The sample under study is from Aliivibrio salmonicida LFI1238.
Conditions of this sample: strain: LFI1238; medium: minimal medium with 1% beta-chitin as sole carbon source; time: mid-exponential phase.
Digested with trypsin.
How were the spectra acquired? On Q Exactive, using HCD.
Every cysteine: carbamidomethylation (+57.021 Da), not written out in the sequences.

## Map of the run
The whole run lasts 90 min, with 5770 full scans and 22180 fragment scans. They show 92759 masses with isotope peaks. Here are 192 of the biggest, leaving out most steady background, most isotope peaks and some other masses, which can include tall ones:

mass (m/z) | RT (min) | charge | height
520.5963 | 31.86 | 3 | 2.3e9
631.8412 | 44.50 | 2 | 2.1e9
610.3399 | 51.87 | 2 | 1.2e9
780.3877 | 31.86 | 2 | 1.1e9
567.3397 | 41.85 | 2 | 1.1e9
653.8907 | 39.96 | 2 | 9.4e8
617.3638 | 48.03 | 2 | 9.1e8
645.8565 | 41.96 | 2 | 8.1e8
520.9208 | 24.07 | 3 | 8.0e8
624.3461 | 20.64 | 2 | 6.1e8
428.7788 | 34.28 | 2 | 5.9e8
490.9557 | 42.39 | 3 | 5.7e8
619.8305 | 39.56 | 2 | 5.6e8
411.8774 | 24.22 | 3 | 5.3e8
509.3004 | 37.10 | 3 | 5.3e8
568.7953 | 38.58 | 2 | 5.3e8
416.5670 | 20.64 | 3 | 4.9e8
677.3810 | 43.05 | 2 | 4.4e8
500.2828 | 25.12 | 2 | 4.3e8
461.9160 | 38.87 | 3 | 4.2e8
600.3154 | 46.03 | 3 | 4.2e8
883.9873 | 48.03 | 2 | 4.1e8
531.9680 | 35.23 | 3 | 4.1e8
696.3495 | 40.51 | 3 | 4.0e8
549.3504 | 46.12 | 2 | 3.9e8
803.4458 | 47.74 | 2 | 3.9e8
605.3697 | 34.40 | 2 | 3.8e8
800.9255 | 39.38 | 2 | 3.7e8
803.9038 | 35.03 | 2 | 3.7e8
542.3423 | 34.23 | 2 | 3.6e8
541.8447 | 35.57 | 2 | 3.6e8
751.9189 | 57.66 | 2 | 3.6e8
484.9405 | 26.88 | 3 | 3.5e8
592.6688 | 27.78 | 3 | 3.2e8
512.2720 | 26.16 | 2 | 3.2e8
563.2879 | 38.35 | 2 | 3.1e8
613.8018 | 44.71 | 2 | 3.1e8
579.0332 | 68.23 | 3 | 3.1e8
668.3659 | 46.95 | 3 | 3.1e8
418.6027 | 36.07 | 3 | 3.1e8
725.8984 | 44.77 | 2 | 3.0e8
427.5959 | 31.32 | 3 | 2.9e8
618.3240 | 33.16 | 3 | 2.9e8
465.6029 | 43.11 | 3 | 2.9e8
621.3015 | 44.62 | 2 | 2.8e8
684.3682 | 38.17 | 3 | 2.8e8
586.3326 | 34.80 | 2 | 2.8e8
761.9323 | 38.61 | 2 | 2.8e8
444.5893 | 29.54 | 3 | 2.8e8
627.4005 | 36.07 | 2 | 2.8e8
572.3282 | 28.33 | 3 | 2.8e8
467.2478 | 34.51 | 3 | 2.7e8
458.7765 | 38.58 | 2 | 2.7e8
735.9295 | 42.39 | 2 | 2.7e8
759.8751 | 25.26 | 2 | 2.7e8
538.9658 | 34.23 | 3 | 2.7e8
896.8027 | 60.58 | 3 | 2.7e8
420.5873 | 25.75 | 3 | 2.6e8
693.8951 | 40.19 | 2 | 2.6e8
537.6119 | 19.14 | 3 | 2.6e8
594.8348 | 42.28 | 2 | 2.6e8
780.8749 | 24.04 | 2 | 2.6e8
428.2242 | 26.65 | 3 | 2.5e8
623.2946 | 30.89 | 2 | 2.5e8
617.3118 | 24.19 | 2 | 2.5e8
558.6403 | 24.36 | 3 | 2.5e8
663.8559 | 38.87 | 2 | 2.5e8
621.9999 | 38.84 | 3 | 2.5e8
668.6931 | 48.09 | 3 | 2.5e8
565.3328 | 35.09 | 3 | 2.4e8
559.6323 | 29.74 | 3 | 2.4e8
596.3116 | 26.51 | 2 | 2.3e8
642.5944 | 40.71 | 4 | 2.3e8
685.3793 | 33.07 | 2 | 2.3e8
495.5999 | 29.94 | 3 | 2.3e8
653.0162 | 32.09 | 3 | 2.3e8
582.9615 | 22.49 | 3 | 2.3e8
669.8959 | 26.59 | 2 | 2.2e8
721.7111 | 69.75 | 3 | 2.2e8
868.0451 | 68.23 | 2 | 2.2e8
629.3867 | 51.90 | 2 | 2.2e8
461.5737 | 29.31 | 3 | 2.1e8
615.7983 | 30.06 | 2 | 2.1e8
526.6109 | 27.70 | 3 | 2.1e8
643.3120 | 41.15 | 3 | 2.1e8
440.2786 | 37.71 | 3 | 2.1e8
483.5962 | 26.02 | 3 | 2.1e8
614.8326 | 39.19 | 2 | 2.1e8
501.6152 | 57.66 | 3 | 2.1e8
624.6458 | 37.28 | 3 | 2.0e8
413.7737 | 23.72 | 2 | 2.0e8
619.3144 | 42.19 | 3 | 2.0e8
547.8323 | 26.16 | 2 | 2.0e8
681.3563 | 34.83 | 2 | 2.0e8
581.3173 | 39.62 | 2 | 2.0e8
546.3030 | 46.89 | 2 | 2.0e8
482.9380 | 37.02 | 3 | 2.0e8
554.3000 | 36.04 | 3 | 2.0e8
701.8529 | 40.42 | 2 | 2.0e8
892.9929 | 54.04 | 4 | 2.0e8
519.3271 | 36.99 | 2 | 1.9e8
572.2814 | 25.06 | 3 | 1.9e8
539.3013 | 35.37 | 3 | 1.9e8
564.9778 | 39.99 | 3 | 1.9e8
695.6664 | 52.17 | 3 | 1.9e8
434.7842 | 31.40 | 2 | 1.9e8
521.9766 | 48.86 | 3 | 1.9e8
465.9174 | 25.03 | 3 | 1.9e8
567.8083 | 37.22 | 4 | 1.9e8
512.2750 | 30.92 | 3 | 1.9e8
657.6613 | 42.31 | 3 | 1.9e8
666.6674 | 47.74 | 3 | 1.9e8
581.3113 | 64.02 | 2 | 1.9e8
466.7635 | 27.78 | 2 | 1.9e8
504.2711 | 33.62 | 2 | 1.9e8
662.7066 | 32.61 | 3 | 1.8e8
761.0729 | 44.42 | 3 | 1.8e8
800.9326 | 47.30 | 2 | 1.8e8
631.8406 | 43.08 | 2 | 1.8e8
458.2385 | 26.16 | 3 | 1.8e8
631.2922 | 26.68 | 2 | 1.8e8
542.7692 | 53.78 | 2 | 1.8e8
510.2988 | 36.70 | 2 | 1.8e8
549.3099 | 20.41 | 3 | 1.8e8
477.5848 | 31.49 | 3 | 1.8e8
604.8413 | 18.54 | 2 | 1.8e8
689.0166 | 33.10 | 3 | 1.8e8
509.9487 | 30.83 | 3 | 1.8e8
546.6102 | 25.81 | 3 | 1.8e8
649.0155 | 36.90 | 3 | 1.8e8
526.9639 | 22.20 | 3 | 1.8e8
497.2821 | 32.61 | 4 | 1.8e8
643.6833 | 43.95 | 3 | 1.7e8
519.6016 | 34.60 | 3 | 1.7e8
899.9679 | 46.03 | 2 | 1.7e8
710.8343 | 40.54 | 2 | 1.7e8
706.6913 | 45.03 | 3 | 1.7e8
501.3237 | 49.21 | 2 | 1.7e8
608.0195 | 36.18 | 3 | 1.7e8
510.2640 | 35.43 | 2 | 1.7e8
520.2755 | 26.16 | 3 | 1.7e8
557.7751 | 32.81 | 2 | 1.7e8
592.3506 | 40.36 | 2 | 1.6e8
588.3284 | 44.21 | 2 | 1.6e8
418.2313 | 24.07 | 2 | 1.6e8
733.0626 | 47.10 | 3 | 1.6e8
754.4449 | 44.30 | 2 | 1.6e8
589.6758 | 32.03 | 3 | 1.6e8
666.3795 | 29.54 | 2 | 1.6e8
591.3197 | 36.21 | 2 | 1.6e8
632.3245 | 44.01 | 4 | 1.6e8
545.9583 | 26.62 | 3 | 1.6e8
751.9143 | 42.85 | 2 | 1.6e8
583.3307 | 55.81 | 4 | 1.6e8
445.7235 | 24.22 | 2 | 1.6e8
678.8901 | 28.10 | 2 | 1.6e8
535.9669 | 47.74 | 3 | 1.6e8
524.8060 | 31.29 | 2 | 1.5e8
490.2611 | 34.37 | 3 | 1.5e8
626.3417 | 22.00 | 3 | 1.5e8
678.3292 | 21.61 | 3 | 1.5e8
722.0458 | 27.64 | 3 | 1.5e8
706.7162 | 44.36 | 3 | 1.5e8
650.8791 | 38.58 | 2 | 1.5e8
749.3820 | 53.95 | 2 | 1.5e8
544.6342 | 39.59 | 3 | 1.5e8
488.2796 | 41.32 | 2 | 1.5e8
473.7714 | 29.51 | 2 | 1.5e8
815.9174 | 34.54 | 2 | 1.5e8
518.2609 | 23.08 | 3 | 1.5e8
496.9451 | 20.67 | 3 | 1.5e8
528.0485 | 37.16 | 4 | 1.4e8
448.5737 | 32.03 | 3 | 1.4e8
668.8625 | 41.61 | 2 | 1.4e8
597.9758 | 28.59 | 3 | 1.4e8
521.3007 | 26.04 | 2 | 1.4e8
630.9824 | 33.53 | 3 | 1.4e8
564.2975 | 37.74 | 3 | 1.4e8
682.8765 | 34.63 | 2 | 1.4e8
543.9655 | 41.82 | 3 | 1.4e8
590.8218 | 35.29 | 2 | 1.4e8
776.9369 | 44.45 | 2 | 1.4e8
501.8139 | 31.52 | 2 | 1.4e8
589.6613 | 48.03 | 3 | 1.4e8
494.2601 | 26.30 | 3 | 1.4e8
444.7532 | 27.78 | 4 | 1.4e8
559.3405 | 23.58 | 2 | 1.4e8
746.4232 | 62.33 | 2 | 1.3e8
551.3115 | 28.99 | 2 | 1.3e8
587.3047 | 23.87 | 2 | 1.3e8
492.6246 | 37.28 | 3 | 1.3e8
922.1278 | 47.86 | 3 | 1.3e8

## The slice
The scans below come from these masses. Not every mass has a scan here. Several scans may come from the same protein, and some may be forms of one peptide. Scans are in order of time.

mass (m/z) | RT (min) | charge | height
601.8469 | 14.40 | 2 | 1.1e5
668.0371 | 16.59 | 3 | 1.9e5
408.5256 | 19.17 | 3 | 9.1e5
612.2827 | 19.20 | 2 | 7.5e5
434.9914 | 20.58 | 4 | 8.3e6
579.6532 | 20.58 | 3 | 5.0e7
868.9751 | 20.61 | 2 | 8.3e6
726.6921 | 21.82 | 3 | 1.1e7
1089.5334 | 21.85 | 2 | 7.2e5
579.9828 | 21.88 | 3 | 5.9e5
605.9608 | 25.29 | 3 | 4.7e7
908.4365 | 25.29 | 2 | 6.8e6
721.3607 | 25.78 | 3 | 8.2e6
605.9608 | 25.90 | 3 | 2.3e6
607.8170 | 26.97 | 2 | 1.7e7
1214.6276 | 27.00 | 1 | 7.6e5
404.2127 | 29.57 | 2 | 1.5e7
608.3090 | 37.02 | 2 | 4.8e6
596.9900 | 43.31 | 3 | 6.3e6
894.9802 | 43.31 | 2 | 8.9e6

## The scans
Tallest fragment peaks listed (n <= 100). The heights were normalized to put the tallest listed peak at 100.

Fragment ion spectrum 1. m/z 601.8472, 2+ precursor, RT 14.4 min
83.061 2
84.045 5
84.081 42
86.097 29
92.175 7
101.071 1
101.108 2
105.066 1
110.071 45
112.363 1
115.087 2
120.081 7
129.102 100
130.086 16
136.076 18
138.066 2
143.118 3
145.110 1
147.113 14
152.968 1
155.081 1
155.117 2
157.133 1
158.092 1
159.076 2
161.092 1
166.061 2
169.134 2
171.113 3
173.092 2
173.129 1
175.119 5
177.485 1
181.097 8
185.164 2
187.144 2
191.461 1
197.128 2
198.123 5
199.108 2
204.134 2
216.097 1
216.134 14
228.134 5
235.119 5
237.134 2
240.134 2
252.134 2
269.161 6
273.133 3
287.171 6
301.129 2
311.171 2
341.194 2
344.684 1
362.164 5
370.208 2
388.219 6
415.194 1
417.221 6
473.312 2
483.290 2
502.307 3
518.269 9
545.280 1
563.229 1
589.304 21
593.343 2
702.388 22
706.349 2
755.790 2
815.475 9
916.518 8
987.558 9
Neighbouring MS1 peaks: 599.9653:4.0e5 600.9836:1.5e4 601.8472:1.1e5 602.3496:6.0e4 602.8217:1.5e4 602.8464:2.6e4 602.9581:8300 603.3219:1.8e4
Proposed peptides:
1) SKATILATGGAGR (near certain, 99%)
From: Succinate dehydrogenase flavoprotein subunit (sdhA, B6EHV2)
Fragment assignments: 175.12 is y1; 417.22 is y5; 518.27 is y6; 589.30 is y7; 702.39 is y8; 815.48 is y9; 916.52 is y10; 987.56 is y11; 216.13 is b2; 287.17 is b3; 388.22 is b4; 158.09 is y1-NH3; 198.12 is b2-H2O; 199.11 is b2-NH3; 269.16 is b3-H2O; 370.21 is b4-H2O; 483.29 is b5-H2O; 216.10 is internal-TGG; 84.08 is Imm-K-NH3; 86.10 is Imm-L/I; 101.11 is Imm-K

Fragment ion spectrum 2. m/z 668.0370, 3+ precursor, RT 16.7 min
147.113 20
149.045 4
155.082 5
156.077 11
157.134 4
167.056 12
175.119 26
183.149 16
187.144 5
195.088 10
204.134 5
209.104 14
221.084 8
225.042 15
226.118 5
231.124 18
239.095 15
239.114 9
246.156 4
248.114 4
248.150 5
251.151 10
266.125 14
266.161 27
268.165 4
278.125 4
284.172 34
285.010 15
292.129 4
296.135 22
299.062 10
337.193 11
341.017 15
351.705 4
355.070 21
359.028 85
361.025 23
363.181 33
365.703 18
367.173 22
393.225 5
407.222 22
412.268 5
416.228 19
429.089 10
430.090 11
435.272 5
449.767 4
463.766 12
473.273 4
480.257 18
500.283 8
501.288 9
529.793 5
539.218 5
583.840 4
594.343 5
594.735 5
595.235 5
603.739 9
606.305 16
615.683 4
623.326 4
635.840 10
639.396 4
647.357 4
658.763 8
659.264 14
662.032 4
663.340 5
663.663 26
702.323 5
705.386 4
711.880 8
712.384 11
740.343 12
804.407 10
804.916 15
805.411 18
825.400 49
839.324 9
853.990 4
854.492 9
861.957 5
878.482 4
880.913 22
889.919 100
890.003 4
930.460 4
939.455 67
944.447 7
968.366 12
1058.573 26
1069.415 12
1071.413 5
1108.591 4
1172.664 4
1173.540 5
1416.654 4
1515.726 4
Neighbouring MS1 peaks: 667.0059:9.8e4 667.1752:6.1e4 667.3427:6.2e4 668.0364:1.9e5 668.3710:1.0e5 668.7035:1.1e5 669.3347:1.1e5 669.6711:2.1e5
Proposed peptides:
1) TGHALLHTLYQQNIKHK (near certain, 99%)
From: Succinate dehydrogenase flavoprotein subunit (sdhA, B6EHV2)
Fragment assignments: 147.11 is y1; 284.17 is y2; 412.27 is y3; 639.40 is y5; 1058.57 is y8; 529.79 is y8++; 705.39 is y11++; 853.99 is y14++; 296.14 is b3; 367.17 is b4; 480.26 is b5; 365.70 is b7++; 416.23 is b8++; 266.16 is y2-H2O; 878.48 is y7-NH3; 278.13 is b3-H2O; 712.38 is b7-H2O; 407.22 is b8-H2O++; 463.77 is b9-H2O++; 662.03 is precursor-H2O+++

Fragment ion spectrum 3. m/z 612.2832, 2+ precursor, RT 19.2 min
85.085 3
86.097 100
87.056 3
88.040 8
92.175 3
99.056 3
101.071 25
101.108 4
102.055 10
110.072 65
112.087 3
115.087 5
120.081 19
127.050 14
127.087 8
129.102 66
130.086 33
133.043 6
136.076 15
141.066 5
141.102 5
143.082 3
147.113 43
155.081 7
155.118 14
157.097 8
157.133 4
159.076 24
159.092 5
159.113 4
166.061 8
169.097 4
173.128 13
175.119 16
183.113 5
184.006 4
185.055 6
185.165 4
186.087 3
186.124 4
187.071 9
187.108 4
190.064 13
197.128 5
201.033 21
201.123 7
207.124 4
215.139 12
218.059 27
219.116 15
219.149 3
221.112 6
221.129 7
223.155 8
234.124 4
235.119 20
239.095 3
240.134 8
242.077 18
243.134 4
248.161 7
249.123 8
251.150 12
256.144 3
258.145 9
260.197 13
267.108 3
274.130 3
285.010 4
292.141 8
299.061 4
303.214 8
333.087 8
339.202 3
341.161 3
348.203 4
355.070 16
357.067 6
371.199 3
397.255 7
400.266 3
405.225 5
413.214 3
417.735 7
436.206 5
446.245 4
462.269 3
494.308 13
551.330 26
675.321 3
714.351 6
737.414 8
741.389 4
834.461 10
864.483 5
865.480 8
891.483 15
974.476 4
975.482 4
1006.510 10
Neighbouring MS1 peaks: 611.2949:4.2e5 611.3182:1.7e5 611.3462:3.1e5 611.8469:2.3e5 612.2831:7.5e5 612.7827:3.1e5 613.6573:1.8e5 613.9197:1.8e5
Proposed peptides:
1) GCDGPWGPHLK (near certain, 99%)
From: Succinate dehydrogenase flavoprotein subunit (sdhA, B6EHV2)
Fragment assignments: 147.11 is y1; 260.20 is y2; 397.26 is y3; 494.31 is y4; 551.33 is y5; 737.41 is y6; 834.46 is y7; 417.74 is y7++; 891.48 is y8; 446.25 is y8++; 1006.51 is y9; 218.06 is b2; 333.09 is b3; 129.10 is y1-H2O; 130.09 is y1-NH3; 190.06 is a2; 292.14 is internal-GPH; 341.16 is internal-GPW; 348.20 is internal-PHL; 405.23 is internal-GPHL; 86.10 is Imm-L/I; 88.04 is Imm-D; 101.11 is Imm-K; 110.07 is Imm-H; 133.04 is Imm-C(cam); 159.09 is Imm-W

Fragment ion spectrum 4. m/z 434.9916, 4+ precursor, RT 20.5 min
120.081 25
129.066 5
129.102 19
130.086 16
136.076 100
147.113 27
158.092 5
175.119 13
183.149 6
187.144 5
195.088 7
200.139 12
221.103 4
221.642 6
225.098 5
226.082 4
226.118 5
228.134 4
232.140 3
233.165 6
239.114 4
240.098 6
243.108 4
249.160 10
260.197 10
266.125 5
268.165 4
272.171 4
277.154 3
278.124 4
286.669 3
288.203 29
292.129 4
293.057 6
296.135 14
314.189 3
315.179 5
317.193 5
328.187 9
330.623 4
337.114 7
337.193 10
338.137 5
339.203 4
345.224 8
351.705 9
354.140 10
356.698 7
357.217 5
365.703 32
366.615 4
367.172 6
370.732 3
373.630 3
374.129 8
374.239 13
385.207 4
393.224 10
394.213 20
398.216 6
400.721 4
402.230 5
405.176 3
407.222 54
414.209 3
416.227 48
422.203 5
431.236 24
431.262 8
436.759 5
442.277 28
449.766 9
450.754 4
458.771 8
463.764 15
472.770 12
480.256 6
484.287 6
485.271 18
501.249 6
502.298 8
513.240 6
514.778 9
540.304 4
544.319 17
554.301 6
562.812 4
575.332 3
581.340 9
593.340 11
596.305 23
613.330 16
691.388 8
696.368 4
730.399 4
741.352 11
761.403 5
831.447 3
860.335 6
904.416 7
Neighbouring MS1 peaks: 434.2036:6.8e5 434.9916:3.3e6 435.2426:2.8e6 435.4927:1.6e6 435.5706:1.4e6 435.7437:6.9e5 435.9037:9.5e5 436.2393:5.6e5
Compared with scan 2, this peptide measures about 265.15 Da lighter. The peaks in common include scan 2's b3, b4, b5, b7++, b8++ and y1. Moved by the same mass: scan 2's y5 to 374.24 (y3 here).
Proposed peptides:
1) TGHALLHTLYQQNIK (near certain, 99%)
From: Succinate dehydrogenase flavoprotein subunit (sdhA, B6EHV2)
Fragment assignments: 147.11 is y1; 260.20 is y2; 374.24 is y3; 502.30 is y4; 296.14 is b3; 367.17 is b4; 480.26 is b5; 593.34 is b6; 730.40 is b7; 365.70 is b7++; 831.45 is b8; 416.23 is b8++; 472.77 is b9++; 554.30 is b10++; 129.10 is y1-H2O; 130.09 is y1-NH3; 357.22 is y3-NH3; 484.29 is y4-H2O; 485.27 is y4-NH3; 613.33 is y5-NH3; 278.12 is b3-H2O; 575.33 is b6-H2O; 356.70 is b7-H2O++; 407.22 is b8-H2O++; 463.76 is b9-H2O++; 195.09 is internal-GH; 200.14 is internal-NI-CO; 221.10 is internal-HT-H2O; 228.13 is internal-NI; 239.11 is internal-HT; 243.11 is internal-QN; 249.16 is internal-LY-CO; 266.13 is internal-GHA; 277.15 is internal-LY; 292.13 is internal-YQ; 136.08 is Imm-Y

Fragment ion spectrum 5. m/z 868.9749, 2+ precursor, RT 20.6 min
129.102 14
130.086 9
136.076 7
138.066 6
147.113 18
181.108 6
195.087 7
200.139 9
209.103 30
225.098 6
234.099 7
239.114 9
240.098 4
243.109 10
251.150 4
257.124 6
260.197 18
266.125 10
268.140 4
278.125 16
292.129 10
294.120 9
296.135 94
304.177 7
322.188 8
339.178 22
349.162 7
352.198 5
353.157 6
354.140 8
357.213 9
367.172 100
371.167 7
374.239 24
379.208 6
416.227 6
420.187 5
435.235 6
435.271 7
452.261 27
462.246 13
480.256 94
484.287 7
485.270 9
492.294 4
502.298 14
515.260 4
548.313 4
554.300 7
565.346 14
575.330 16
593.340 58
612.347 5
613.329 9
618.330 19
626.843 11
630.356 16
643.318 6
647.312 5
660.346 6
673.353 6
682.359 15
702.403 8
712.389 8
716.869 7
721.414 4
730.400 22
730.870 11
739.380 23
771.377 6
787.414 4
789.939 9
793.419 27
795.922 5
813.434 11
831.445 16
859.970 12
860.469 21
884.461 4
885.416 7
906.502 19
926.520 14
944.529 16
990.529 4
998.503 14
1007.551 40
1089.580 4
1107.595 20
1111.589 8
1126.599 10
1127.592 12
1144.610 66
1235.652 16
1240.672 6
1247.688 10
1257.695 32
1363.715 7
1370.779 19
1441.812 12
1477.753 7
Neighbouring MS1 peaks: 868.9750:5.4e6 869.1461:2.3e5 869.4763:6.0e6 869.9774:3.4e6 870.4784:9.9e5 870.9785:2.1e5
Same neutral mass as scan 4, at another charge and at about the same time. The peaks in common include scan 4's b7, b8, b8++, b10++, y1, y2, y3 and y4.
Proposed peptides:
1) TGHALLHTLYQQNIK (near certain, 99%)
From: Succinate dehydrogenase flavoprotein subunit (sdhA, B6EHV2)
Fragment assignments: 147.11 is y1; 260.20 is y2; 374.24 is y3; 502.30 is y4; 630.36 is y5; 793.42 is y6; 906.50 is y7; 1007.55 is y8; 1144.61 is y9; 1257.70 is y10; 1370.78 is y11; 1441.81 is y12; 721.41 is y12++; 789.94 is y13++; 296.14 is b3; 367.17 is b4; 480.26 is b5; 593.34 is b6; 730.40 is b7; 831.45 is b8; 416.23 is b8++; 944.53 is b9; 1107.60 is b10; 554.30 is b10++; 1235.65 is b11; 618.33 is b11++; 1363.72 is b12; 682.36 is b12++; 1477.75 is b13; 739.38 is b13++; 795.92 is b14++; 129.10 is y1-H2O; 130.09 is y1-NH3; 357.21 is y3-NH3; 484.29 is y4-H2O; 485.27 is y4-NH3; 613.33 is y5-NH3; 990.53 is y8-NH3; 1126.60 is y9-H2O; 1127.59 is y9-NH3; 1240.67 is y10-NH3; 278.13 is b3-H2O; 349.16 is b4-H2O; 462.25 is b5-H2O; 575.33 is b6-H2O; 712.39 is b7-H2O; 813.43 is b8-H2O; 926.52 is b9-H2O; 1089.58 is b10-H2O; 673.35 is b12-H2O++; 730.87 is b13-NH3++; 787.41 is b14-NH3++; 268.14 is a3; 339.18 is a4; 452.26 is a5; 565.35 is a6; 702.40 is a7; 859.97 is precursor-H2O++; 860.47 is precursor-NH3++; 181.11 is internal-HA-CO; 195.09 is internal-GH; 209.10 is internal-HA; 239.11 is internal-HT; 243.11 is internal-QN; 251.15 is internal-LH; 257.12 is internal-QQ; 266.13 is internal-GHA; 292.13 is internal-YQ; 322.19 is internal-HAL; 352.20 is internal-LHT; 371.17 is internal-QQN; 379.21 is internal-GHAL; 420.19 is internal-YQQ; 435.27 is internal-HALL; 515.26 is internal-HTLY; 136.08 is Imm-Y

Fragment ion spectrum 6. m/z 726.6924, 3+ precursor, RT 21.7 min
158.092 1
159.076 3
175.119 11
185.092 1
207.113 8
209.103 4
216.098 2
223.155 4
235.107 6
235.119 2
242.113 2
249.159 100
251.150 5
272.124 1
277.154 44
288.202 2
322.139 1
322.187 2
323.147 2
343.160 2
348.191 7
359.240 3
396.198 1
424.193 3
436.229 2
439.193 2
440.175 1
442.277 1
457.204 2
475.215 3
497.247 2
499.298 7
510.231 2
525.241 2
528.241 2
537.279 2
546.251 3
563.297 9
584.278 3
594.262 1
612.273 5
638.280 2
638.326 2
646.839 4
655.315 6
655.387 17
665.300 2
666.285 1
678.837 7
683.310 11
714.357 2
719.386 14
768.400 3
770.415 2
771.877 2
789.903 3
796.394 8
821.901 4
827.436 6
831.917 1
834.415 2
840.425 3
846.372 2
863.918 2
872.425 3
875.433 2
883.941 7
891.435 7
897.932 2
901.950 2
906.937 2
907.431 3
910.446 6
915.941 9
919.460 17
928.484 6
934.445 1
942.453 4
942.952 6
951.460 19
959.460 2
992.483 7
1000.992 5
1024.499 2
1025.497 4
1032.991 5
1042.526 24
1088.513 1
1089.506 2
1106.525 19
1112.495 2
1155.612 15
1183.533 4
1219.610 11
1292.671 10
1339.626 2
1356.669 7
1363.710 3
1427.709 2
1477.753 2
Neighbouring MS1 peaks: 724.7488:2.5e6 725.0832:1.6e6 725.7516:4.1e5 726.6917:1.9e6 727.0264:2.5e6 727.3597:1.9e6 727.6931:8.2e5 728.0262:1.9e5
Proposed peptides:
1) IYASTTNAHINTGDGVGM[Oxidation]AIR (near certain, 99%)
From: Succinate dehydrogenase flavoprotein subunit (sdhA, B6EHV2)
Fragment assignments: 175.12 is y1; 288.20 is y2; 359.24 is y3; 563.30 is y5; 719.39 is y7; 834.42 is y8; 891.44 is y9; 992.48 is y10; 1106.53 is y11; 1219.61 is y12; 1356.67 is y13; 678.84 is y13++; 1427.71 is y14; 714.36 is y14++; 821.90 is y16++; 872.43 is y17++; 915.94 is y18++; 951.46 is y19++; 1032.99 is y20++; 277.15 is b2; 348.19 is b3; 959.46 is b9; 158.09 is y1-NH3; 442.28 is y4-CH4SO; 499.30 is y5-CH4SO; 655.39 is y7-CH4SO; 770.42 is y8-CH4SO; 827.44 is y9-CH4SO; 928.48 is y10-CH4SO; 1042.53 is y11-CH4SO; 1088.51 is y11-H2O; 1089.51 is y11-NH3; 1155.61 is y12-CH4SO; 1292.67 is y13-CH4SO; 646.84 is y13-CH4SO++; 1363.71 is y14-CH4SO; 1477.75 is y15-CH4SO; 789.90 is y16-CH4SO++; 840.43 is y17-CH4SO++; 863.92 is y17-NH3++; 883.94 is y18-CH4SO++; 906.94 is y18-H2O++; 907.43 is y18-NH3++; 919.46 is y19-CH4SO++; 942.45 is y19-H2O++; 942.95 is y19-NH3++; 1000.99 is y20-CH4SO++; 249.16 is a2; 159.08 is internal-AS; 207.11 is internal-YA-CO; 209.10 is internal-AH; 216.10 is internal-TN; 223.16 is internal-HI-CO; 235.11 is internal-YA; 251.15 is internal-HI; 272.12 is internal-DGV; 322.14 is internal-YAS; 322.19 is internal-AHI; 323.15 is internal-NAH; 424.19 is internal-TNAH; 436.23 is internal-NAHI

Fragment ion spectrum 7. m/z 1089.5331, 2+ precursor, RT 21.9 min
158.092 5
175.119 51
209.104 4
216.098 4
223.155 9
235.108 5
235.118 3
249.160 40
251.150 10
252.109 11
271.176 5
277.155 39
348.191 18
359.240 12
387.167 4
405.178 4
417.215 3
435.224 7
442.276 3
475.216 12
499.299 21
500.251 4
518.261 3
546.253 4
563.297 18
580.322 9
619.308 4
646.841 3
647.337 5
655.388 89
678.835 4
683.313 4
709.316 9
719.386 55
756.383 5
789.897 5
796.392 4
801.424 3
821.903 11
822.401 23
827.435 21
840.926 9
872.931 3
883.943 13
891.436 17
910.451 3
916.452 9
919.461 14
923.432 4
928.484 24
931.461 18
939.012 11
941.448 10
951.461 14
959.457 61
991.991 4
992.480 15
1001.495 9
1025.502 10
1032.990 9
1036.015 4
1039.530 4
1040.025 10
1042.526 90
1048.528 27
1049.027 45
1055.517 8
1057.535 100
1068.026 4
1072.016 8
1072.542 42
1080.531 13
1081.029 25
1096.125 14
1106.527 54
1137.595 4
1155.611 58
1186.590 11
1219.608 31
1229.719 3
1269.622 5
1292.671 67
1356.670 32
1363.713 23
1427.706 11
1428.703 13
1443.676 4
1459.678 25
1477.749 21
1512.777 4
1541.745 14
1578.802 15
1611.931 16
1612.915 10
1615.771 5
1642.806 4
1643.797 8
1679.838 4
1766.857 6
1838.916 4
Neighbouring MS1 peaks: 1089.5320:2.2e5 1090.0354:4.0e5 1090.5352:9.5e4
The same neutral mass as scan 6, at another charge and at about the same time. Recurring here: scan 6's y11, y12, y13, y13++, y14, y16++, y19++ and y20++.
Proposed peptides:
1) IYASTTNAHINTGDGVGM[Oxidation]AIR (near certain, 99%)
From: Succinate dehydrogenase flavoprotein subunit (sdhA, B6EHV2)
Fragment assignments: 175.12 is y1; 359.24 is y3; 563.30 is y5; 719.39 is y7; 891.44 is y9; 992.48 is y10; 1106.53 is y11; 1219.61 is y12; 1356.67 is y13; 678.84 is y13++; 1427.71 is y14; 1541.75 is y15; 1642.81 is y16; 821.90 is y16++; 951.46 is y19++; 1032.99 is y20++; 277.16 is b2; 348.19 is b3; 435.22 is b4; 822.40 is b8; 959.46 is b9; 1072.54 is b10; 1186.59 is b11; 1459.68 is b14; 1615.77 is b16; 158.09 is y1-NH3; 271.18 is y2-NH3; 442.28 is y4-CH4SO; 499.30 is y5-CH4SO; 655.39 is y7-CH4SO; 827.44 is y9-CH4SO; 928.48 is y10-CH4SO; 1042.53 is y11-CH4SO; 1155.61 is y12-CH4SO; 1292.67 is y13-CH4SO; 646.84 is y13-CH4SO++; 1363.71 is y14-CH4SO; 1477.75 is y15-CH4SO; 1578.80 is y16-CH4SO; 1679.84 is y17-CH4SO; 919.46 is y19-CH4SO++; 417.22 is b4-H2O; 518.26 is b5-H2O; 619.31 is b6-H2O; 941.45 is b9-H2O; 1055.52 is b10-NH3; 1269.62 is b12-H2O; 249.16 is a2; 931.46 is a9; 1057.54 is precursor-CH4SO++; 1080.53 is precursor-H2O++; 1081.03 is precursor-NH3++; 209.10 is internal-AH; 216.10 is internal-TN; 223.16 is internal-HI-CO; 235.11 is internal-YA; 251.15 is internal-HI; 647.34 is y13-CH4SO++ isotope; 1428.70 is y14 isotope; 1643.80 is y16 isotope

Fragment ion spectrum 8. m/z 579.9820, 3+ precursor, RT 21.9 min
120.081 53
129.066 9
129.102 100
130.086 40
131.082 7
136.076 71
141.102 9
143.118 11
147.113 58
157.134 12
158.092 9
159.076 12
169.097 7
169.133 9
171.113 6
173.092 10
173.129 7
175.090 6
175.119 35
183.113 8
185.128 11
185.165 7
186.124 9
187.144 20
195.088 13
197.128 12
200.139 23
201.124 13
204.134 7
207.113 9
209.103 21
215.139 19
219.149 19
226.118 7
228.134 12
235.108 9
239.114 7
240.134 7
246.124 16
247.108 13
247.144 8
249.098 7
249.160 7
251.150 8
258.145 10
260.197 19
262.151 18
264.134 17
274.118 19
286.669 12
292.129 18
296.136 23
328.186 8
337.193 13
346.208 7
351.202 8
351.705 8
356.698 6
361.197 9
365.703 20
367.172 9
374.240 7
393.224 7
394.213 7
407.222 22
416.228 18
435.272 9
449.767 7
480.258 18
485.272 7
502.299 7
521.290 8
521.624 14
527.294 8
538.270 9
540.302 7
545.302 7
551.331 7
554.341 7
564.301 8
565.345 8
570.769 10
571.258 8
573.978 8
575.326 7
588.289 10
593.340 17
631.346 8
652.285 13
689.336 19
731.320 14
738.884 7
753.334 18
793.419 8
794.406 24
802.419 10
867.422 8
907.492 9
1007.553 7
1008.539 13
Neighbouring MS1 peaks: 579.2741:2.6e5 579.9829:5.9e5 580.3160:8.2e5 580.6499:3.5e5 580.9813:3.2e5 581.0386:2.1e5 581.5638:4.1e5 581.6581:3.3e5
Relative to scan 4, this peptide measures about 0.99 Da heavier. The peaks in common include that scan's b5, b6, b7++, b8++, y1, y2, y3 and y4.
Proposed peptides:
1) TGHALLHTLYQ[Deamidated]QNIK (very likely, 95%)
From: Succinate dehydrogenase flavoprotein subunit (sdhA, B6EHV2)
Fragment assignments: 147.11 is y1; 260.20 is y2; 374.24 is y3; 502.30 is y4; 631.35 is y5; 794.41 is y6; 907.49 is y7; 1008.54 is y8; 527.29 is y13+++; 159.08 is b2; 296.14 is b3; 367.17 is b4; 480.26 is b5; 593.34 is b6; 365.70 is b7++; 416.23 is b8++; 129.10 is y1-H2O; 130.09 is y1-NH3; 485.27 is y4-NH3; 564.30 is y9-H2O++; 575.33 is b6-H2O; 356.70 is b7-H2O++; 407.22 is b8-H2O++; 545.30 is b10-H2O++; 131.08 is a2; 565.35 is a6; 573.98 is precursor-H2O+++; 435.27 is internal-HALL; 136.08 is Imm-Y

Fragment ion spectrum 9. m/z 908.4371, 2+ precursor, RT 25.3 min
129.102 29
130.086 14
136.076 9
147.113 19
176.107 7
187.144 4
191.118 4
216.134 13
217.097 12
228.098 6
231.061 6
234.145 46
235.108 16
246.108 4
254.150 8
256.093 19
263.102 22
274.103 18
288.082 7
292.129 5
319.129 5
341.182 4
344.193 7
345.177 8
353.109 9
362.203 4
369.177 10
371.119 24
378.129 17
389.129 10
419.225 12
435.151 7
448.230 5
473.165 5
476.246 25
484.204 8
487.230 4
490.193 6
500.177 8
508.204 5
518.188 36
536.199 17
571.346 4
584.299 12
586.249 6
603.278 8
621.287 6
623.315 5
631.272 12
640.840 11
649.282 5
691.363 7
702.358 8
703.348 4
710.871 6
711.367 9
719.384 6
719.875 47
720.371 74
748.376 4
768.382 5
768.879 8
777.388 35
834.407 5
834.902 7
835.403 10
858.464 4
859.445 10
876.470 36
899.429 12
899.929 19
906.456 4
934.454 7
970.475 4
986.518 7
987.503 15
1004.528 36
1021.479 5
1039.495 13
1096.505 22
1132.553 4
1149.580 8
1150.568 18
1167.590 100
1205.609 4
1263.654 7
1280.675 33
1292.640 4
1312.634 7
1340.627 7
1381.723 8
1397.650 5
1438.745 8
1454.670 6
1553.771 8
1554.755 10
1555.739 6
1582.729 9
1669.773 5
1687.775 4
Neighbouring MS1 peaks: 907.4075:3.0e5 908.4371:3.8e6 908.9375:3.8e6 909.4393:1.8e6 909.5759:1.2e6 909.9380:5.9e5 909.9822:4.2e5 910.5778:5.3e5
Proposed peptides:
1) FDDGTIYQRPFGGQSK (near certain, 99%)
From: Succinate dehydrogenase flavoprotein subunit (sdhA, B6EHV2)
Fragment assignments: 147.11 is y1; 234.15 is y2; 362.20 is y3; 419.23 is y4; 476.25 is y5; 623.32 is y6; 720.37 is y7; 876.47 is y8; 1004.53 is y9; 1167.59 is y10; 584.30 is y10++; 1280.68 is y11; 640.84 is y11++; 1381.72 is y12; 691.36 is y12++; 1438.75 is y13; 719.88 is y13++; 1553.77 is y14; 777.39 is y14++; 834.90 is y15++; 263.10 is b2; 378.13 is b3; 435.15 is b4; 536.20 is b5; 649.28 is b6; 1096.51 is b9; 1340.63 is b11; 1397.65 is b12; 1454.67 is b13; 1582.73 is b14; 1669.77 is b15; 129.10 is y1-H2O; 130.09 is y1-NH3; 216.13 is y2-H2O; 344.19 is y3-H2O; 345.18 is y3-NH3; 702.36 is y7-H2O; 703.35 is y7-NH3; 858.46 is y8-H2O; 859.45 is y8-NH3; 986.52 is y9-H2O; 987.50 is y9-NH3; 1149.58 is y10-H2O; 1150.57 is y10-NH3; 1263.65 is y11-NH3; 710.87 is y13-H2O++; 711.37 is y13-NH3++; 768.38 is y14-H2O++; 768.88 is y14-NH3++; 518.19 is b5-H2O; 631.27 is b6-H2O; 235.11 is a2; 508.20 is a5; 621.29 is a6; 1312.63 is a11; 899.43 is precursor-H2O++; 899.93 is precursor-NH3++; 231.06 is internal-DD; 256.09 is internal-DGT-H2O; 274.10 is internal-DGT; 288.08 is internal-DDG; 292.13 is internal-YQ; 389.13 is internal-DDGT; 448.23 is internal-YQR; 487.23 is internal-PFGGQ; 136.08 is Imm-Y; 835.40 is y15++ isotope

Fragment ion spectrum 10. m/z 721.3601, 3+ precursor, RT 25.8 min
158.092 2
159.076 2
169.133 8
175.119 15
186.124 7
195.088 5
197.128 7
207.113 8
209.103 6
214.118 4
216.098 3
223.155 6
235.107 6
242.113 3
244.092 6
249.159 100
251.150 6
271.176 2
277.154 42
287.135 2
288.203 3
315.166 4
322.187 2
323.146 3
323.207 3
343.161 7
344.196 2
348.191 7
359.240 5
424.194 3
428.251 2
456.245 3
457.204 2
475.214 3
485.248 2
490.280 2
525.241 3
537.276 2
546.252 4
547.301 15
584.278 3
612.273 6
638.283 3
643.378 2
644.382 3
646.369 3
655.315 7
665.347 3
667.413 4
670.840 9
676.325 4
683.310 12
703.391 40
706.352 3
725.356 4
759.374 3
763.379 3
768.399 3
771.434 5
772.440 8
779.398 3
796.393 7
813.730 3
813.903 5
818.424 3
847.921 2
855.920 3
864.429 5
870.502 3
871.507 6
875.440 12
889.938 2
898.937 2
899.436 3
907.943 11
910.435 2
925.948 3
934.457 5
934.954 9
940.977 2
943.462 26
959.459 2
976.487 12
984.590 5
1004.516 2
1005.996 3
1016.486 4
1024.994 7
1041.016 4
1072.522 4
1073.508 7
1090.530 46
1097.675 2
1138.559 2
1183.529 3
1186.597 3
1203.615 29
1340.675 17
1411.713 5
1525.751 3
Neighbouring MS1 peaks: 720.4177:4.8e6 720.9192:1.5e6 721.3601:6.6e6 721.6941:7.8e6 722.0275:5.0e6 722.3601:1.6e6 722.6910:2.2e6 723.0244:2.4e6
Relative to scan 7, this peptide measures about 15.99 Da lighter. Recurring here: scan 7's b2, b3, b9, y1 and y3. Shifted by that mass: scan 7's y5 to 547.30, y7 to 703.39, y9 to 875.44, y10 to 976.49, y11 to 1090.53.
Proposed peptides:
1) IYASTTNAHINTGDGVGMAIR (near certain, 99%)
From: Succinate dehydrogenase flavoprotein subunit (sdhA, B6EHV2)
Fragment assignments: 175.12 is y1; 288.20 is y2; 359.24 is y3; 490.28 is y4; 547.30 is y5; 646.37 is y6; 703.39 is y7; 818.42 is y8; 875.44 is y9; 976.49 is y10; 1090.53 is y11; 1203.62 is y12; 1340.68 is y13; 670.84 is y13++; 1411.71 is y14; 706.35 is y14++; 1525.75 is y15; 763.38 is y15++; 813.90 is y16++; 864.43 is y17++; 907.94 is y18++; 943.46 is y19++; 1024.99 is y20++; 277.15 is b2; 348.19 is b3; 959.46 is b9; 158.09 is y1-NH3; 271.18 is y2-NH3; 1073.51 is y11-NH3; 855.92 is y17-NH3++; 898.94 is y18-H2O++; 899.44 is y18-NH3++; 934.46 is y19-H2O++; 934.95 is y19-NH3++; 1016.49 is y20-NH3++; 249.16 is a2; 159.08 is internal-AS; 207.11 is internal-YA-CO; 209.10 is internal-AH; 214.12 is internal-GVG; 216.10 is internal-TN; 223.16 is internal-HI-CO; 235.11 is internal-YA; 251.15 is internal-HI; 287.14 is internal-TNA; 322.19 is internal-AHI; 323.15 is internal-NAH; 424.19 is internal-TNAH

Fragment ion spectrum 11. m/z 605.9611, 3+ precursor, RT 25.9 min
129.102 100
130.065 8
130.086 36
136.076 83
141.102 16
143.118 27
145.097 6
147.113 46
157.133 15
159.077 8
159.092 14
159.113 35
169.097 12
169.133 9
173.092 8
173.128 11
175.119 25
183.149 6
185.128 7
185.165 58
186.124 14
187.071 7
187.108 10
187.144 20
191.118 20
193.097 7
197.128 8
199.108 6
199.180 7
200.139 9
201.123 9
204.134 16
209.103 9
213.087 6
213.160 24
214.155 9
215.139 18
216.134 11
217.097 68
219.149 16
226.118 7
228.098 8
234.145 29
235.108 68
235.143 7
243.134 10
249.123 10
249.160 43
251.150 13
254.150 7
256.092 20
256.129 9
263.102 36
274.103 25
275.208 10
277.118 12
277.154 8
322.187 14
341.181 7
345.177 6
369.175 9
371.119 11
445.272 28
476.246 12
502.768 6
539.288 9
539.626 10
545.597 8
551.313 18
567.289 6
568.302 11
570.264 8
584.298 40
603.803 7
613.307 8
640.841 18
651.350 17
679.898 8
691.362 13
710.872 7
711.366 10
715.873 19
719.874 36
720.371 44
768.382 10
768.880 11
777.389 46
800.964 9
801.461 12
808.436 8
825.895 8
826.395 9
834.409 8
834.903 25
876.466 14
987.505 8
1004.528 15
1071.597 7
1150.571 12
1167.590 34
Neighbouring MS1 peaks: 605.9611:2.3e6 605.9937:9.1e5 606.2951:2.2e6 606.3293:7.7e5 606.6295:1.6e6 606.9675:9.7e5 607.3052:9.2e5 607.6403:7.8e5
The same neutral mass as scan 9, in a different charge state. Shared peaks include scan 9's y9, y10, y10++, y11++, y12++, y13++, y14++ and y15++.
Proposed peptides:
1) FDDGTIYQRPFGGQSK (near certain, 99%)
From: Succinate dehydrogenase flavoprotein subunit (sdhA, B6EHV2)
Fragment assignments: 147.11 is y1; 234.15 is y2; 476.25 is y5; 720.37 is y7; 876.47 is y8; 1004.53 is y9; 502.77 is y9++; 1167.59 is y10; 584.30 is y10++; 640.84 is y11++; 691.36 is y12++; 719.87 is y13++; 777.39 is y14++; 834.90 is y15++; 263.10 is b2; 129.10 is y1-H2O; 130.09 is y1-NH3; 216.13 is y2-H2O; 345.18 is y3-NH3; 173.09 is y3-NH3++; 987.51 is y9-NH3; 1150.57 is y10-NH3; 710.87 is y13-H2O++; 711.37 is y13-NH3++; 768.38 is y14-H2O++; 768.88 is y14-NH3++; 825.90 is y15-H2O++; 235.11 is a2; 256.09 is internal-DGT-H2O; 274.10 is internal-DGT; 136.08 is Imm-Y; 826.40 is y15-H2O++ isotope

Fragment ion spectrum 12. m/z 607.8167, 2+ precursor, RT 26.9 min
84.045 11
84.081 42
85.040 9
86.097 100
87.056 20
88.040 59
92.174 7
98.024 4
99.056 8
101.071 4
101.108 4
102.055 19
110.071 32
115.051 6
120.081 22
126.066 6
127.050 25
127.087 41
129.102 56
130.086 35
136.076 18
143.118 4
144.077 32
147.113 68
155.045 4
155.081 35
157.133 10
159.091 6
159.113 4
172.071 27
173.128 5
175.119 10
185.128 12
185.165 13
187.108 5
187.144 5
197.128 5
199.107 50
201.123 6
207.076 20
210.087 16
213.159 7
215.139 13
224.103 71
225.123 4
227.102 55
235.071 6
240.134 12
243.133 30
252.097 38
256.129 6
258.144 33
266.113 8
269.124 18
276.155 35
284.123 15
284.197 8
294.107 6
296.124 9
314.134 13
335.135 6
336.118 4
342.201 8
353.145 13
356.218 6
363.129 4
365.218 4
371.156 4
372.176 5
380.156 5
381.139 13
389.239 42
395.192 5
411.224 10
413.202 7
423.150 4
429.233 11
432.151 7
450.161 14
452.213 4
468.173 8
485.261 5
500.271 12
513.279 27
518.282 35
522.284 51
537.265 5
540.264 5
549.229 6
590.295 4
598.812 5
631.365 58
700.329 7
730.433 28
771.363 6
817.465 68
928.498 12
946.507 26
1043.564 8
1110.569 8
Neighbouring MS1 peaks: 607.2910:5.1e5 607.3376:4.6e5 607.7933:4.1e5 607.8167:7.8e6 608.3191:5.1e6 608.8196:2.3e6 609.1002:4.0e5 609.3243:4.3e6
Proposed peptides:
1) NGPESVIELEK (near certain, 99%)
From: Succinate dehydrogenase flavoprotein subunit (sdhA, B6EHV2)
Fragment assignments: 147.11 is y1; 276.16 is y2; 389.24 is y3; 518.28 is y4; 631.37 is y5; 730.43 is y6; 817.47 is y7; 946.51 is y8; 1043.56 is y9; 522.28 is y9++; 172.07 is b2; 269.12 is b3; 129.10 is y1-H2O; 130.09 is y1-NH3; 258.14 is y2-H2O; 500.27 is y4-H2O; 928.50 is y8-H2O; 513.28 is y9-H2O++; 155.05 is b2-NH3; 252.10 is b3-NH3; 380.16 is b4-H2O; 381.14 is b4-NH3; 468.17 is b5-NH3; 87.06 is a1; 144.08 is a2; 598.81 is precursor-H2O++; 127.09 is internal-GP-CO; 155.08 is internal-GP; 159.11 is internal-SV-CO; 185.17 is internal-VI-CO; 187.11 is internal-SV; 199.11 is internal-PE-CO; 213.16 is internal-VI; 215.14 is internal-IE-CO; 225.12 is internal-IE-H2O; 227.10 is internal-PE; 243.13 is internal-IE; 266.11 is internal-GPE-H2O; 284.12 is internal-GPE; 296.12 is internal-PES-H2O; 314.13 is internal-PES; 342.20 is internal-VIE; 356.22 is internal-IEL; 371.16 is internal-GPES; 372.18 is internal-ELE; 413.20 is internal-PESV; 429.23 is internal-ESVI; 485.26 is internal-IELE; 84.05 is Imm-E-H2O; 84.08 is Imm-K-NH3; 86.10 is Imm-L/I; 101.11 is Imm-K; 102.06 is Imm-E

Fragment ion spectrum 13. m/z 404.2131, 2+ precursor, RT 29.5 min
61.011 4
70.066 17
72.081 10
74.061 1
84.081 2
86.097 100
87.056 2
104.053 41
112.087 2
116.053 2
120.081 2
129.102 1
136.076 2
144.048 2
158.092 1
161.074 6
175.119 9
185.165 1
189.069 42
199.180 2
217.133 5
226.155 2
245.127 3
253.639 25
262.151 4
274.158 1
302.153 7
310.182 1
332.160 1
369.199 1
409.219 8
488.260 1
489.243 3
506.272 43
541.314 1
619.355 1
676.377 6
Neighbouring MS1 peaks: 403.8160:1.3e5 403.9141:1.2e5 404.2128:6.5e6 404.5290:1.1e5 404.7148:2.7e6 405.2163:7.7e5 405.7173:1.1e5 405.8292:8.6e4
Proposed peptides:
1) MGLPFSR (near certain, 99%)
From: Succinate dehydrogenase flavoprotein subunit (sdhA, B6EHV2)
Fragment assignments: 175.12 is y1; 262.15 is y2; 409.22 is y3; 506.27 is y4; 253.64 is y4++; 619.36 is y5; 310.18 is y5++; 676.38 is y6; 189.07 is b2; 302.15 is b3; 158.09 is y1-NH3; 245.13 is y2-NH3; 488.26 is y4-H2O; 489.24 is y4-NH3; 161.07 is a2; 274.16 is a3; 332.16 is internal-PFS; 70.07 is Imm-P; 86.10 is Imm-L/I; 104.05 is Imm-M; 112.09 is Imm-R-NH3; 120.08 is Imm-F

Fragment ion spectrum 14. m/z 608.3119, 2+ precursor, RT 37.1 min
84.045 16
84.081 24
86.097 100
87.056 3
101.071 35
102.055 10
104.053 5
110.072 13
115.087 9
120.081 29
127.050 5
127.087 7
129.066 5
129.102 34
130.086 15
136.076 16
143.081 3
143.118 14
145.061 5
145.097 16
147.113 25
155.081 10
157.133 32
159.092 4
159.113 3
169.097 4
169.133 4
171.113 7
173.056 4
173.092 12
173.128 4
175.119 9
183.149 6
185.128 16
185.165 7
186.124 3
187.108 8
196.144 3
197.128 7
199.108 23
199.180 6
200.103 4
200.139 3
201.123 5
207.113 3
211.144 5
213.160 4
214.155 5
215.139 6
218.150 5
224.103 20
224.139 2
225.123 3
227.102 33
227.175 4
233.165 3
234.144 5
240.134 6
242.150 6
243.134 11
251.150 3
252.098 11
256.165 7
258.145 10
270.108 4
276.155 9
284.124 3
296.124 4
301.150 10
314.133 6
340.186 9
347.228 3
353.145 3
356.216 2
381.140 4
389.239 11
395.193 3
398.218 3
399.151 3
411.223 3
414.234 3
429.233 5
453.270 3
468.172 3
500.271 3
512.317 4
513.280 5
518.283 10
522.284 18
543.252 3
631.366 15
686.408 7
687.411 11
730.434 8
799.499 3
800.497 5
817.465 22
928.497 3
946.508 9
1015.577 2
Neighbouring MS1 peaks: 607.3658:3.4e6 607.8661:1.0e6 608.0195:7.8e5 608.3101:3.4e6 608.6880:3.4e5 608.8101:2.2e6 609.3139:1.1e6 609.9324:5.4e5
Relative to scan 12, this peptide measures about 0.99 Da heavier. Recurring here: scan 12's y2, y3, y4, y5, y6, y7, y8 and y9++. Moved by the same mass: scan 12's b2 to 173.06, b3 to 270.11.
Proposed peptides:
1) N[Deamidated]GPESVIELEK (near certain, 99%)
From: Succinate dehydrogenase flavoprotein subunit (sdhA, B6EHV2)
Fragment assignments: 147.11 is y1; 276.16 is y2; 389.24 is y3; 518.28 is y4; 631.37 is y5; 730.43 is y6; 817.47 is y7; 946.51 is y8; 522.28 is y9++; 173.06 is b2; 270.11 is b3; 399.15 is b4; 129.10 is y1-H2O; 130.09 is y1-NH3; 258.15 is y2-H2O; 500.27 is y4-H2O; 928.50 is y8-H2O; 513.28 is y9-H2O++; 252.10 is b3-H2O; 381.14 is b4-H2O; 468.17 is b5-H2O; 145.06 is a2; 284.12 is internal-GPE; 296.12 is internal-PES-H2O; 314.13 is internal-PES; 356.22 is internal-IEL; 429.23 is internal-ESVI; 84.05 is Imm-E-H2O; 84.08 is Imm-K-NH3; 86.10 is Imm-L/I; 102.06 is Imm-E

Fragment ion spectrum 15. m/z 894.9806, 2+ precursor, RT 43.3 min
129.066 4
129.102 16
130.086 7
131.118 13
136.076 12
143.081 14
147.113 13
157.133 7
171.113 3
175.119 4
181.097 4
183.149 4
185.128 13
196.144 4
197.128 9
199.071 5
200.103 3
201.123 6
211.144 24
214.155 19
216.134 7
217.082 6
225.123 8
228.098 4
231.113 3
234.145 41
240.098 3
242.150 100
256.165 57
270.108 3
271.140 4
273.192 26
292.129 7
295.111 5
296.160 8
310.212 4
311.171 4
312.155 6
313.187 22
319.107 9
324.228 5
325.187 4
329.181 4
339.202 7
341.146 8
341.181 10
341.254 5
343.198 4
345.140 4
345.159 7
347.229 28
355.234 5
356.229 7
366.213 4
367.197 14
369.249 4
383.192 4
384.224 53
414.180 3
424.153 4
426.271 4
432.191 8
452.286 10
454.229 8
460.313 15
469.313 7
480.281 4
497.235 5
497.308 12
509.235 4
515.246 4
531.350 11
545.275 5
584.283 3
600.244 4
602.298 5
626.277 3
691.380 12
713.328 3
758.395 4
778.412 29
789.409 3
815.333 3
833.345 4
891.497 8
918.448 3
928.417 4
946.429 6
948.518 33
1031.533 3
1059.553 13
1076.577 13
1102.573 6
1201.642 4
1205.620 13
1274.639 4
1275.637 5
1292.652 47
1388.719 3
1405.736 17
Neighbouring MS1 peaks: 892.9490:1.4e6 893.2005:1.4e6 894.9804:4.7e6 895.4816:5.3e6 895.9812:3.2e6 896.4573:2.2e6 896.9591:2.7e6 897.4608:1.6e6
Proposed peptides:
1) AALQISEQGLSCALLSK (near certain, 99%)
From: Succinate dehydrogenase flavoprotein subunit (sdhA, B6EHV2)
Fragment assignments: 147.11 is y1; 234.15 is y2; 347.23 is y3; 460.31 is y4; 531.35 is y5; 691.38 is y6; 778.41 is y7; 891.50 is y8; 948.52 is y9; 1076.58 is y10; 1205.62 is y11; 1292.65 is y12; 1405.74 is y13; 143.08 is b2; 256.17 is b3; 384.22 is b4; 497.31 is b5; 129.10 is y1-H2O; 130.09 is y1-NH3; 216.13 is y2-H2O; 1059.55 is y10-NH3; 1274.64 is y12-H2O; 1388.72 is y13-NH3; 758.40 is y14-H2O++; 366.21 is b4-H2O; 367.20 is b4-NH3; 480.28 is b5-NH3; 356.23 is a4; 469.31 is a5; 157.13 is internal-AL-CO; 171.11 is internal-GL; 185.13 is internal-AL; 199.07 is internal-SE-H2O; 201.12 is internal-IS; 214.16 is internal-LQ-CO; 217.08 is internal-SE; 242.15 is internal-LQ; 311.17 is internal-QIS-H2O; 313.19 is internal-ALQ; 319.11 is internal-SCA; 329.18 is internal-QIS; 345.14 is internal-SEQ; 345.16 is internal-CAL; 355.23 is internal-LQI; 426.27 is internal-ALQI; 432.19 is internal-LSCA; 1275.64 is y12-H2O isotope

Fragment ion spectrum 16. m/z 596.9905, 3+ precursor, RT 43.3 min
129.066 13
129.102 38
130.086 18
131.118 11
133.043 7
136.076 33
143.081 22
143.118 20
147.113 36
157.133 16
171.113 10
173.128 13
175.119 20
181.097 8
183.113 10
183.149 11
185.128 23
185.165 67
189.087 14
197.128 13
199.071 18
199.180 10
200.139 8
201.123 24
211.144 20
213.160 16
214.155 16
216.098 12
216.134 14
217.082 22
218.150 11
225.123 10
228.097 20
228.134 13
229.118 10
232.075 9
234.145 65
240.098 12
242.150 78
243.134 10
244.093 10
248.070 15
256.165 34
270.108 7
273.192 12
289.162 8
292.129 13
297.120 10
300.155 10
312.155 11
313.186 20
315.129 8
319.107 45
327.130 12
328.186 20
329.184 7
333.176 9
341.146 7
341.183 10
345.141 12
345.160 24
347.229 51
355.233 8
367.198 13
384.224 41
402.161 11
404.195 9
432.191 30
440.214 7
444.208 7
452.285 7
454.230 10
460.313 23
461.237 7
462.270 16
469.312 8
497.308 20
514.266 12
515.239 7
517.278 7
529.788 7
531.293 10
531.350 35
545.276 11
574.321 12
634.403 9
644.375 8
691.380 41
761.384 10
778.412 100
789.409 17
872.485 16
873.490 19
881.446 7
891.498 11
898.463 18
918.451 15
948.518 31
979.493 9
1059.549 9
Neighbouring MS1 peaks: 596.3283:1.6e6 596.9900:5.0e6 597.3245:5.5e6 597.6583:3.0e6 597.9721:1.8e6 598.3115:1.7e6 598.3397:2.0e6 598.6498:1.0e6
Same neutral mass as scan 15, at another charge and at about the same time. Shared peaks include that scan's y2, y3, y4, y5, y6, y7, y8 and y9.
Proposed peptides:
1) AALQISEQGLSCALLSK (near certain, 99%)
From: Succinate dehydrogenase flavoprotein subunit (sdhA, B6EHV2)
Fragment assignments: 147.11 is y1; 234.15 is y2; 347.23 is y3; 460.31 is y4; 531.35 is y5; 691.38 is y6; 778.41 is y7; 891.50 is y8; 948.52 is y9; 143.08 is b2; 256.17 is b3; 384.22 is b4; 497.31 is b5; 898.46 is b9; 129.10 is y1-H2O; 130.09 is y1-NH3; 216.13 is y2-H2O; 761.38 is y7-NH3; 873.49 is y8-H2O; 1059.55 is y10-NH3; 529.79 is y10-H2O++; 367.20 is b4-NH3; 469.31 is a5; 297.12 is internal-EQG-H2O; 313.19 is internal-ALQ; 315.13 is internal-EQG; 319.11 is internal-SCA; 327.13 is internal-SEQ-H2O; 329.18 is internal-QIS; 345.14 is internal-SEQ; 345.16 is internal-CAL; 355.23 is internal-LQI; 402.16 is internal-SEQG; 432.19 is internal-LSCA; 133.04 is Imm-C(cam)

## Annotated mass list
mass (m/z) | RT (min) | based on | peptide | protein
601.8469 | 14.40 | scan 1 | SKATILATGGAGR | sdhA
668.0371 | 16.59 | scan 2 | TGHALLHTLYQQNIKHK | sdhA
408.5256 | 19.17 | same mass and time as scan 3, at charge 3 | GCDGPWGPHLK | sdhA
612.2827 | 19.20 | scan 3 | GCDGPWGPHLK | sdhA
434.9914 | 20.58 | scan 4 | TGHALLHTLYQQNIK | sdhA
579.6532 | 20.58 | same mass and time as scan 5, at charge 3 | TGHALLHTLYQQNIK | sdhA
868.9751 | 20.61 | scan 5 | TGHALLHTLYQQNIK | sdhA
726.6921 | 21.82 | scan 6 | IYASTTNAHINTGDGVGM[Oxidation]AIR | sdhA
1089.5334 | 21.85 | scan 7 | IYASTTNAHINTGDGVGM[Oxidation]AIR | sdhA
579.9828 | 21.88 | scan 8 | TGHALLHTLYQ[Deamidated]QNIK | sdhA
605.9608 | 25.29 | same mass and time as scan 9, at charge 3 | FDDGTIYQRPFGGQSK | sdhA
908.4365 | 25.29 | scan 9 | FDDGTIYQRPFGGQSK | sdhA
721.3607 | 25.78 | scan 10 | IYASTTNAHINTGDGVGMAIR | sdhA
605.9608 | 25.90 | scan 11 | FDDGTIYQRPFGGQSK | sdhA
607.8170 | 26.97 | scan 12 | NGPESVIELEK | sdhA
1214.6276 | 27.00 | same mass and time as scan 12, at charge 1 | NGPESVIELEK | sdhA
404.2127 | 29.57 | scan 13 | MGLPFSR | sdhA
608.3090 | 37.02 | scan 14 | N[Deamidated]GPESVIELEK | sdhA
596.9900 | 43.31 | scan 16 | AALQISEQGLSCALLSK | sdhA
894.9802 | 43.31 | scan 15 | AALQISEQGLSCALLSK | sdhA

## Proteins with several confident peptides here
- Scans 1, 2, 3, 4, 5, 6, 7, 8, 9, 10, 11, 12, 13, 14, 15 and 16: 9 peptides of Succinate dehydrogenase flavoprotein subunit (sdhA, B6EHV2). These scans cover residues 23-39, 92-125, 142-158, 196-229 and 303-313 of its 589 residues.